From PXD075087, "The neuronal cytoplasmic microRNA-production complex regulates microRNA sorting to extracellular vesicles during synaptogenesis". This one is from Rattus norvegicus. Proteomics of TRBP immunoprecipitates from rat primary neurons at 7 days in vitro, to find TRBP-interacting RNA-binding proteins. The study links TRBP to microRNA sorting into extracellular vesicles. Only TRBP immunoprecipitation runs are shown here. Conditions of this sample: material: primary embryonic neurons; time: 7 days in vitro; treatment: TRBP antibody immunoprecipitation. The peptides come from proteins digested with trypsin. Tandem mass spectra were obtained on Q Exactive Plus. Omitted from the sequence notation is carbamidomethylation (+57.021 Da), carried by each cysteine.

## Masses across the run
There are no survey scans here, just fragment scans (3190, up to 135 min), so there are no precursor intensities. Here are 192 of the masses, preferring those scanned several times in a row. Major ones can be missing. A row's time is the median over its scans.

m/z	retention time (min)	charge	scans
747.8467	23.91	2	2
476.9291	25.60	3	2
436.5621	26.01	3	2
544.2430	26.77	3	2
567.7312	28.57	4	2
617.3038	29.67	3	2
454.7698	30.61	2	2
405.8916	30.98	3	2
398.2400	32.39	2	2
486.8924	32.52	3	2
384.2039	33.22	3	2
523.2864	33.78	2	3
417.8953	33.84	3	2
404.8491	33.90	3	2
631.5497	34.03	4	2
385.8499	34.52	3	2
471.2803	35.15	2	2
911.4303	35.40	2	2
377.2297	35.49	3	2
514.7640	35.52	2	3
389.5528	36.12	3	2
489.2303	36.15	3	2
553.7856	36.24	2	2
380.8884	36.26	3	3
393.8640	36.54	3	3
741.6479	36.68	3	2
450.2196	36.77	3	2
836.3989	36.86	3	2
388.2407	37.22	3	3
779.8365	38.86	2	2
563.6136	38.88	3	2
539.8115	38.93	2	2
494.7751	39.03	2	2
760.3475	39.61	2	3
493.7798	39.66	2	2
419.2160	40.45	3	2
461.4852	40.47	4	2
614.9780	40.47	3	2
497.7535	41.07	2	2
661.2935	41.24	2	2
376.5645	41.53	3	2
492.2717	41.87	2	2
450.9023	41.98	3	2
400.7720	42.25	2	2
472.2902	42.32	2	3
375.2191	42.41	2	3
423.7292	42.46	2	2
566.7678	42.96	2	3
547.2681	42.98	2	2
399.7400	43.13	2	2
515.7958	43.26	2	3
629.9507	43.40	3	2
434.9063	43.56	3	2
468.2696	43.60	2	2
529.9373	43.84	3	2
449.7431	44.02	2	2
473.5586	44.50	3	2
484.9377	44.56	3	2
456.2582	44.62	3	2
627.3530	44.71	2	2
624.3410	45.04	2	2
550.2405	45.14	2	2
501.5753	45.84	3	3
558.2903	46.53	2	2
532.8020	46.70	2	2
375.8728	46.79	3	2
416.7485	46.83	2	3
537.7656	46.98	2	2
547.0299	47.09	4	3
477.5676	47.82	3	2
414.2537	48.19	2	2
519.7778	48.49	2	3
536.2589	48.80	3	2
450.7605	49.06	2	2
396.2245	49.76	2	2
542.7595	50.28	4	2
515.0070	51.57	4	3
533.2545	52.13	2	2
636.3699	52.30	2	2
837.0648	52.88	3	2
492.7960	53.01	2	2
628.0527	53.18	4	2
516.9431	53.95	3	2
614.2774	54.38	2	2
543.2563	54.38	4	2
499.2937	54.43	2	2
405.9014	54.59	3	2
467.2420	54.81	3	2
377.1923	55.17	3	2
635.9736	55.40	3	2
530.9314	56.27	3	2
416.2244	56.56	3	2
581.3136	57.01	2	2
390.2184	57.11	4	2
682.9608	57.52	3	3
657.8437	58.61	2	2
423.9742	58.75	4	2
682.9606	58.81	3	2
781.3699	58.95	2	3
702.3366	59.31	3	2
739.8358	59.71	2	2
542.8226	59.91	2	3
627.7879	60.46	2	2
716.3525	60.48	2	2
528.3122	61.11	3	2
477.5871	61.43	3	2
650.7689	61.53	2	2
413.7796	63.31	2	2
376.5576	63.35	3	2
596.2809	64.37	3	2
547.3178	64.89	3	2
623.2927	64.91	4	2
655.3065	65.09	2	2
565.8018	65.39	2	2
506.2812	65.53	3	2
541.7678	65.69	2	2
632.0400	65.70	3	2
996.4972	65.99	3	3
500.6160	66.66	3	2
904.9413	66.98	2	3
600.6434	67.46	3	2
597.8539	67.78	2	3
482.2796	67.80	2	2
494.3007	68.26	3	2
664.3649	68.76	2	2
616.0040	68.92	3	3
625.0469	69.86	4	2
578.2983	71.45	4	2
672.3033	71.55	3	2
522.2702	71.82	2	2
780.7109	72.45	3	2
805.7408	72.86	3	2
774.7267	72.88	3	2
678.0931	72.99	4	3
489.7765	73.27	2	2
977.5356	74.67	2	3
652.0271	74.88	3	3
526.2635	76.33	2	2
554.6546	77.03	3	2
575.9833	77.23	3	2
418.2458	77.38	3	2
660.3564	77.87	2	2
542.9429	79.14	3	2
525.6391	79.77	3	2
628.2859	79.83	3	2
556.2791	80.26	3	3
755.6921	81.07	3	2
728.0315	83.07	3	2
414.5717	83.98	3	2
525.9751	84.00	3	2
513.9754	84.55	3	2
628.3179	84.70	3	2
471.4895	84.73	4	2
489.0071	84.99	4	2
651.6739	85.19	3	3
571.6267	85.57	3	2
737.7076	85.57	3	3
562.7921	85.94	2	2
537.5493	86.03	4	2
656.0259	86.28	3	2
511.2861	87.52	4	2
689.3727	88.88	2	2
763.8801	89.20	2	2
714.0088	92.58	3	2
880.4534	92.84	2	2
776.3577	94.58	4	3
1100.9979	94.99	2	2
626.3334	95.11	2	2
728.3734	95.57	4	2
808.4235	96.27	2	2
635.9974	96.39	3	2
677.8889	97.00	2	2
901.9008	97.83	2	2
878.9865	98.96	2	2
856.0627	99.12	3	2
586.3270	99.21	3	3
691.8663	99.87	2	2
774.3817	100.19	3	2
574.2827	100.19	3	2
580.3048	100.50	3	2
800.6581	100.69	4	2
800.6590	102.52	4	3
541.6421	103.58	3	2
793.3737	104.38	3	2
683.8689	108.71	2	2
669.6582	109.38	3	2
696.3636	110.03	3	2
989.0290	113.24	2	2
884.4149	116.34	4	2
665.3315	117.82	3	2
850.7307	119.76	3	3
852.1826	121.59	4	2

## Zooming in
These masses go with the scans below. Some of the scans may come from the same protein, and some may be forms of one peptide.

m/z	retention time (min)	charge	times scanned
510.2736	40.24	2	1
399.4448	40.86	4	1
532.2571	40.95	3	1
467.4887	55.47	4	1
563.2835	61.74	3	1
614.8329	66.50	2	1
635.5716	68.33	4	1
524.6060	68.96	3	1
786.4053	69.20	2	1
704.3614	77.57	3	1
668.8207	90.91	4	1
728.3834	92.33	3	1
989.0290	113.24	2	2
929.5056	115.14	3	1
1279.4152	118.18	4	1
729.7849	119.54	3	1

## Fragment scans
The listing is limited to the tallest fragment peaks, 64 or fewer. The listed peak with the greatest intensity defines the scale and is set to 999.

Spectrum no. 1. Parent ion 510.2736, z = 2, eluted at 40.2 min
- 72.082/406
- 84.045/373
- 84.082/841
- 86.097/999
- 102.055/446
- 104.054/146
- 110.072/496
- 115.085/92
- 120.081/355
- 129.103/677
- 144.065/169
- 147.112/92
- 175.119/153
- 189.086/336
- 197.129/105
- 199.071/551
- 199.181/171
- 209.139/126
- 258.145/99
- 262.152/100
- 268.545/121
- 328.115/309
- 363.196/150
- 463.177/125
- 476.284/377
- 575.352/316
Proposed peptides:
  DTEVVLTSR [almost certain]
Source protein: Twinkle mtDNA helicase (Twnk, A0ABK0LFN5)
Identified fragments:
y1: 175.119
y2: 262.152
y3: 363.196
y4: 476.284
y5: 575.352
b2-H2O: 199.071
b3-H2O: 328.115
a2: 189.086
immonium V: 72.082
immonium E-H2O: 84.045
immonium L/I: 86.097
immonium E: 102.055

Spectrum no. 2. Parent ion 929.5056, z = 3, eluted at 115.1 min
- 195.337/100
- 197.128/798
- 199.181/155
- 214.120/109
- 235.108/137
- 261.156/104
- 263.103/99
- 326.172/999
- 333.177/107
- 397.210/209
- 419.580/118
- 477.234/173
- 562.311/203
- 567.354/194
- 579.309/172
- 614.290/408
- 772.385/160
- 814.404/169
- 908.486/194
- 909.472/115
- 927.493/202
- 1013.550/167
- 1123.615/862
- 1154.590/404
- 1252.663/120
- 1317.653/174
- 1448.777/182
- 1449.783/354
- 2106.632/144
Proposed peptides:
  DFPVEAIKLPEVPVEPVLTVHSENK [highly likely]
Source protein: Pinin (Pnn, D3ZAY8)
Identified fragments:
y2: 261.156
y4: 477.234
y5: 614.290
y7: 814.404
y8: 927.493
y10: 1123.615
y10++: 562.311
y11: 1252.663
y13: 1448.777
b2: 263.103
b7: 772.385
y8-H2O: 909.472
a2: 235.108
internal PV: 197.128
internal PVE: 326.172
internal PVEA: 397.210

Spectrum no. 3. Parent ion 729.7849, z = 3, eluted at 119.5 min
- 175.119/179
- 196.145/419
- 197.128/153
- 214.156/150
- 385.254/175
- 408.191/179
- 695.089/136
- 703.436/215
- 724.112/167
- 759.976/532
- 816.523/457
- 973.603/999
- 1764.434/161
Proposed peptides:
  QLGSGLLLVTGPLALNRVPLR [highly likely]
Source protein: Large ribosomal subunit protein eL6 (Rpl6, P21533)
Identified fragments:
y1: 175.119
y3: 385.254
y13++: 703.436
y14++: 759.976
y15++: 816.523
y19++: 973.603
a2: 214.156
precursor-NH3+++: 724.112
internal VP: 197.128

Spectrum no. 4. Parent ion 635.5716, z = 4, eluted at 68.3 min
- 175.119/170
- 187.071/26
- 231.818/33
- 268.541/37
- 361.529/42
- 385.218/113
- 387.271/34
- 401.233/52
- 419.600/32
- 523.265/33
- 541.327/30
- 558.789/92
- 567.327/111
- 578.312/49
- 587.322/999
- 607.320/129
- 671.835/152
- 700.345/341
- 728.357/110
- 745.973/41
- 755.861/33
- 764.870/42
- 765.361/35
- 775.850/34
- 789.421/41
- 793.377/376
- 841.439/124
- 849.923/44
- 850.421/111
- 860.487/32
Proposed peptides:
  GDGAKEGILLGEGPEAEDREEVLR [highly likely]
Source protein: Twinkle mtDNA helicase (Twnk, A0ABK0LFN5)
Identified fragments:
y1: 175.119
y3: 387.271
y6++: 401.233
y8++: 523.265
y9++: 558.789
y11++: 671.835
y12++: 700.345
y13++: 764.870
y14++: 793.377
y15++: 849.923
b8: 728.357
b9: 841.439
y13-H2O++: 755.861
internal EG: 187.071

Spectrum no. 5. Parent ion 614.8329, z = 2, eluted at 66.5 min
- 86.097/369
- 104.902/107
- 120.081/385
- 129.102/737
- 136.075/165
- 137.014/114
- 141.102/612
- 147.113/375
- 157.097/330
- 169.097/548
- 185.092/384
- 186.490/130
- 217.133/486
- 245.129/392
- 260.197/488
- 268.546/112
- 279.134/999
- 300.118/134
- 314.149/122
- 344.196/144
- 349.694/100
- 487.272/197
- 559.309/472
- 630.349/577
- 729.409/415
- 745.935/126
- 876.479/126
Proposed peptides:
  APSPFVAPSDIK [almost certain]
Source protein: Twinkle mtDNA helicase (Twnk, A0ABK0LFN5)
Identified fragments:
y1: 147.113
y2: 260.197
y5: 559.309
y6: 630.349
y7: 729.409
y8: 876.479
y9++: 487.272
b2: 169.097
y1-H2O: 129.102
a2: 141.102
internal PS-CO: 157.097
internal PS: 185.092
internal PF-CO: 217.133
internal PF: 245.129
internal PSD: 300.118
internal PFV: 344.196
immonium L/I: 86.097
immonium F: 120.081

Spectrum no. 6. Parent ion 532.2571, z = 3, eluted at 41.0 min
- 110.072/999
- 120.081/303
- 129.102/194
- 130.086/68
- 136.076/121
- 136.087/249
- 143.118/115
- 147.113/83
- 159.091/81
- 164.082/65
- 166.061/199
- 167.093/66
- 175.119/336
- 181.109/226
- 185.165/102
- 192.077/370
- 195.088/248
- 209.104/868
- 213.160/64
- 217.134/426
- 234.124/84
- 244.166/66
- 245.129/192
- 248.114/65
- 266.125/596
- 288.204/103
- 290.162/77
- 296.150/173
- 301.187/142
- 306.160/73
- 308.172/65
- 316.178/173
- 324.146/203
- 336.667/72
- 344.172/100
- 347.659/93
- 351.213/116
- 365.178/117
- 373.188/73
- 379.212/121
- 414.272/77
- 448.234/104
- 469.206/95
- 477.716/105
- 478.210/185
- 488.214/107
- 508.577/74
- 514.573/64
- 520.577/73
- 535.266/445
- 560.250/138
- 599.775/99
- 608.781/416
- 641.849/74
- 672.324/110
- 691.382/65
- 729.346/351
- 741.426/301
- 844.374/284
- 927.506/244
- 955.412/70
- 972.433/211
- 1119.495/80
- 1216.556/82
Proposed peptides:
  AHGIPFQDGHSCLR [almost certain]
Source protein: Twinkle mtDNA helicase (Twnk, A0ABK0LFN5)
Identified fragments:
y1: 175.119
y2: 288.204
y3: 448.234
y4: 535.266
y5: 672.324
y5++: 336.667
y6: 729.346
y6++: 365.178
y7: 844.374
y8: 972.433
y9: 1119.495
y9++: 560.250
y10: 1216.556
y10++: 608.781
y13+++: 508.577
b2: 209.104
b3: 266.125
b4: 379.212
y8-NH3: 955.412
y8-H2O++: 477.716
y8-NH3++: 478.210
y10-H2O++: 599.775
b3-H2O: 248.114
a2: 181.109
a4: 351.213
internal HG-CO: 167.093
internal HG: 195.088
internal PF-CO: 217.134
internal PF: 245.129
internal HGI: 308.172
internal PFQ: 373.188
internal PFQD: 488.214
immonium H: 110.072
immonium F: 120.081
Further peaks fit a co-eluting peptide: HWGGNVLGPK (2+), giving y1 147.113, y2 244.166, y3 301.187, b2 324.146, y4 414.272, y8 741.426, y9 927.506

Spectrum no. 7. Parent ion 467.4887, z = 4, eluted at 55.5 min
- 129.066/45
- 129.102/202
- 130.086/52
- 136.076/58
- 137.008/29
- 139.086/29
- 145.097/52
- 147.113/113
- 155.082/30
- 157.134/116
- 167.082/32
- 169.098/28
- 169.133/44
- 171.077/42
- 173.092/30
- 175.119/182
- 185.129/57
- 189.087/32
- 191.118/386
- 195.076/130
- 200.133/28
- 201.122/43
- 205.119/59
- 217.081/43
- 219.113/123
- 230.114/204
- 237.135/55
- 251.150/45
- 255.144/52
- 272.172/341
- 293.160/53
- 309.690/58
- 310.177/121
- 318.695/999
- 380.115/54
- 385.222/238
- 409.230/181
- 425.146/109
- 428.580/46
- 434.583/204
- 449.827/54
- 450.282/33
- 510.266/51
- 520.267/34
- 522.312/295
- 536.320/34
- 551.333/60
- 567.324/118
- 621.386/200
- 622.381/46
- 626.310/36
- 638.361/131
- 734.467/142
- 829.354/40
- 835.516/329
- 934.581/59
Proposed peptides:
  FATDNSCHVTLVIHPR [almost certain]
Source protein: Twinkle mtDNA helicase (Twnk, A0ABK0LFN5)
Identified fragments:
y1: 175.119
y2: 272.172
y3: 409.230
y3++: 205.119
y4: 522.312
y5: 621.386
y6: 734.467
y7: 835.516
y8: 934.581
y9++: 536.320
b2: 219.113
y2-NH3: 255.144
a2: 191.118

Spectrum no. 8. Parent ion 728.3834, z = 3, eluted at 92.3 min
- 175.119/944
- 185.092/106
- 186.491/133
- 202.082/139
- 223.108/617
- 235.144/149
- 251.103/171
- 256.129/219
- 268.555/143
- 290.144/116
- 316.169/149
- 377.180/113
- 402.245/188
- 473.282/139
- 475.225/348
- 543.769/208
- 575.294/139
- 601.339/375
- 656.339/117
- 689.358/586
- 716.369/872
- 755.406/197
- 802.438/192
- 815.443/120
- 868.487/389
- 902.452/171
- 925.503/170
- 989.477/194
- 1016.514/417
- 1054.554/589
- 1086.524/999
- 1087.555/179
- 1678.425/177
Proposed peptides:
  QLREEVLGELSNVDQAAGVR [almost certain]
Source protein: Twinkle mtDNA helicase (Twnk, A0ABK0LFN5)
Identified fragments:
y1: 175.119
y4: 402.245
y5: 473.282
y6: 601.339
y7: 716.369
y8: 815.443
y10: 1016.514
b5: 656.339
b6: 755.406
b7: 868.487
b8: 925.503
b9: 1054.554
internal SN: 202.082
Further peaks fit a co-eluting peptide: VYNFCAQDVPSAQQWVDR (3+), giving y2 290.144, b3 377.180, y4 575.294, y7 902.452, y8 989.477

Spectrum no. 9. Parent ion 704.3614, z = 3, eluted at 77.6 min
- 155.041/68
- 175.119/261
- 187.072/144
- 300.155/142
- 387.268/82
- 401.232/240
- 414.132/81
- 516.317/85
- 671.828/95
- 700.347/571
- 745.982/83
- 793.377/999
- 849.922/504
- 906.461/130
Relative to scan 4, this peptide measures about 428.19 Da lighter. Shared peaks include that scan's y1, y3, y6++, y11++, y12++, y14++ and y15++. Moved by the same mass: scan 4's b8 to 300.155 (b3 here).
Proposed peptides:
  EGILLGEGPEAEDREEVLR [almost certain]
Source protein: Twinkle mtDNA helicase (Twnk, A0ABK0LFN5)
Identified fragments:
y1: 175.119
y3: 387.268
y4: 516.317
y6++: 401.232
y11++: 671.828
y12++: 700.347
y14++: 793.377
y15++: 849.922
y16++: 906.461
b2: 187.072
b3: 300.155

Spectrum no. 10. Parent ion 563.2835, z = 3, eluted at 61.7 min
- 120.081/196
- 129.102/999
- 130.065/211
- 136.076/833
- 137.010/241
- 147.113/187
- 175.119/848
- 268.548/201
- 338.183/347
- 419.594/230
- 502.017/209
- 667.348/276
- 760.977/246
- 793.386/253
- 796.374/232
Proposed peptides:
  ALRSDSYVELSEYR [highly likely]
Source protein: Nuclear cap-binding protein subunit 2 (Ncbp2, B1WC40)
Identified fragments:
y1: 175.119
y2: 338.183
y5: 667.348
y6: 796.374
b7: 793.386
immonium Y: 136.076

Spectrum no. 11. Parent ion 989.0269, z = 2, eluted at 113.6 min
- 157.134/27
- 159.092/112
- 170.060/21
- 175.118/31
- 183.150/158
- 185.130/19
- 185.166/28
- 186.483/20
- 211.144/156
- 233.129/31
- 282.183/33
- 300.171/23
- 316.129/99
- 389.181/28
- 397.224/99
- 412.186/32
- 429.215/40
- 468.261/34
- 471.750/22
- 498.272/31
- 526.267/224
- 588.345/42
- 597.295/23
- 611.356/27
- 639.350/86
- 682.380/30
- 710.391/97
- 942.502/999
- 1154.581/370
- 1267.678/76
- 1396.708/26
Proposed peptides:
  AIPLWELPDPQETQLAR [almost certain]
Source protein: Twinkle mtDNA helicase (Twnk, A0ABK0LFN5)
Identified fragments:
y1: 175.118
y5: 588.345
y8: 942.502
y8++: 471.750
y10: 1154.581
y11: 1267.678
y12: 1396.708
b2: 185.130
b3: 282.183
b6: 710.391
a2: 157.134
internal IP-CO: 183.150
internal IP: 211.144
internal LW: 300.171
internal WE: 316.129
internal PLW: 397.224
internal LWE: 429.215
internal PLWE: 526.267
internal PLWEL: 639.350
immonium W: 159.092

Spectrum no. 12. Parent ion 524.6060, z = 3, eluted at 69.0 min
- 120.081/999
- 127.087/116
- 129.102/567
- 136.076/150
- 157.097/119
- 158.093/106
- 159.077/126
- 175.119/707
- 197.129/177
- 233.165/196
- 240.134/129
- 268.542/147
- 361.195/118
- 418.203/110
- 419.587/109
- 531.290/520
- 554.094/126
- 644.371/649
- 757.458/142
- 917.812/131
Proposed peptides:
  ASQEADNVLILQDR [highly likely]
Source protein: Twinkle mtDNA helicase (Twnk, A0ABK0LFN5)
Identified fragments:
y1: 175.119
y3: 418.203
y4: 531.290
y5: 644.371
y6: 757.458
b2: 159.077
y1-NH3: 158.093

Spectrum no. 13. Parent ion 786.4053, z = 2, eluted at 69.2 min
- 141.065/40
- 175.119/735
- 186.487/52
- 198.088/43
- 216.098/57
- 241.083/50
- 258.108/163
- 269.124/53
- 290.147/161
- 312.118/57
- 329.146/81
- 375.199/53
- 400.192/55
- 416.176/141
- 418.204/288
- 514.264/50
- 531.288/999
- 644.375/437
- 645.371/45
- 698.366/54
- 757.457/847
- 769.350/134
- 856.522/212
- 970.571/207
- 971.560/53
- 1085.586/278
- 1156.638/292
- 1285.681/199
Same neutral mass as scan 12, in a different charge state and at about the same time. Recurring here: that scan's y1, y3, y4, y5 and y6.
Proposed peptides:
  ASQEADNVLILQDR [almost certain]
Source protein: Twinkle mtDNA helicase (Twnk, A0ABK0LFN5)
Identified fragments:
y1: 175.119
y2: 290.147
y3: 418.204
y4: 531.288
y5: 644.375
y6: 757.457
y7: 856.522
y8: 970.571
y9: 1085.586
y10: 1156.638
y11: 1285.681
b4: 416.176
y3-H2O: 400.192
y4-NH3: 514.264
y12-H2O++: 698.366
b2-H2O: 141.065
b3-H2O: 269.124
internal SQ-H2O: 198.088
internal SQ: 216.098
internal QE: 258.108
internal QEA: 329.146

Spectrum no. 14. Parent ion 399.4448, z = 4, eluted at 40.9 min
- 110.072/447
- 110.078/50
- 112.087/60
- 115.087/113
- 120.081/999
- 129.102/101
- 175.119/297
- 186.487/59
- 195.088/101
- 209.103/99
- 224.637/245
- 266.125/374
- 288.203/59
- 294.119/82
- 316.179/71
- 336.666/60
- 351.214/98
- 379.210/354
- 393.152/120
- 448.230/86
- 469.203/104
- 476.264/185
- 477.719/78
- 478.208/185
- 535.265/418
The same neutral mass as scan 6, at another charge and at about the same time. The peaks in common include that scan's b2, b3, b4, y1, y2, y3, y4 and y5++.
Proposed peptides:
  AHGIPFQDGHSCLR [almost certain]
Source protein: Twinkle mtDNA helicase (Twnk, A0ABK0LFN5)
Identified fragments:
y1: 175.119
y2: 288.203
y3: 448.230
y4: 535.265
y5++: 336.666
b2: 209.103
b3: 266.125
b4: 379.210
b5: 476.264
y8-H2O++: 477.719
y8-NH3++: 478.208
a4: 351.214
internal HG: 195.088
immonium H: 110.072
immonium R-NH3: 112.087
immonium F: 120.081

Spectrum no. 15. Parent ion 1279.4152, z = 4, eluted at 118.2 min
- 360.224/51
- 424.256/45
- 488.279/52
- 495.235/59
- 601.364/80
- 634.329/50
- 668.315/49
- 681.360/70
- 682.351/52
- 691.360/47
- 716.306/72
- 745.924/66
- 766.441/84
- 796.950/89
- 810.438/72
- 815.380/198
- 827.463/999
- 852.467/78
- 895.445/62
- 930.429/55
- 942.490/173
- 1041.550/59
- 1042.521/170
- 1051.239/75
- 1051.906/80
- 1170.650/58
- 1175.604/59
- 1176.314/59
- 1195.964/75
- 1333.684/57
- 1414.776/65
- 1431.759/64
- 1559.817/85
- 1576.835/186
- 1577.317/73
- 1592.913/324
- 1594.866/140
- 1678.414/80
Proposed peptides: not identified

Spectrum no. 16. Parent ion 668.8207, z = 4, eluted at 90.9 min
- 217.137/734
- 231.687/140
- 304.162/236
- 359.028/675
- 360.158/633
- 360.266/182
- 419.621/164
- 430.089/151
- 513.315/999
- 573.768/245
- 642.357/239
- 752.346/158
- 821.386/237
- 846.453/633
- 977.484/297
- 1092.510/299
Proposed peptides:
  CTYLVLDEADRMLDMGFEPQIR [about even]
Source protein: RNA helicase (Ddx17, A6HSS3), if the peptide is right
Identified fragments:
y4: 513.315
y5: 642.357
y7: 846.453
y8: 977.484
y9: 1092.510
internal MLD: 360.158

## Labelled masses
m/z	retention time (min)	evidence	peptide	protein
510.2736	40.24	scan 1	DTEVVLTSR	Twnk
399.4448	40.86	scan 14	AHGIPFQDGHSCLR	Twnk
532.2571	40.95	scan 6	AHGIPFQDGHSCLR	Twnk
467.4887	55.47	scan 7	FATDNSCHVTLVIHPR	Twnk
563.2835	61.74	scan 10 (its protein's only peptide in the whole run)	ALRSDSYVELSEYR	Ncbp2 (rests on one peptide)
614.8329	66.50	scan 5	APSPFVAPSDIK	Twnk
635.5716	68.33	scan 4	GDGAKEGILLGEGPEAEDREEVLR	Twnk
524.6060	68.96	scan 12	ASQEADNVLILQDR	Twnk
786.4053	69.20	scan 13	ASQEADNVLILQDR	Twnk
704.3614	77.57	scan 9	EGILLGEGPEAEDREEVLR	Twnk
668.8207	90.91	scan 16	CTYLVLDEADRMLDMGFEPQIR (uncertain)	Ddx17, if the peptide is right
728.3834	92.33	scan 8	QLREEVLGELSNVDQAAGVR	Twnk
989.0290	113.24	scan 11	AIPLWELPDPQETQLAR	Twnk
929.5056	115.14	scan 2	DFPVEAIKLPEVPVEPVLTVHSENK	Pnn
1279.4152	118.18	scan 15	unassigned	-
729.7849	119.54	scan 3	QLGSGLLLVTGPLALNRVPLR	Rpl6

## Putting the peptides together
- Scans 1, 4, 5, 6, 7, 8, 9, 11, 12, 13 and 14: 9 peptides of Twinkle mtDNA helicase (Twnk, A0ABK0LFN5). These scans cover residues 66-91, 134-157, 162-178, 258-266, 373-392, 546-561 and 580-593 of its 686 residues.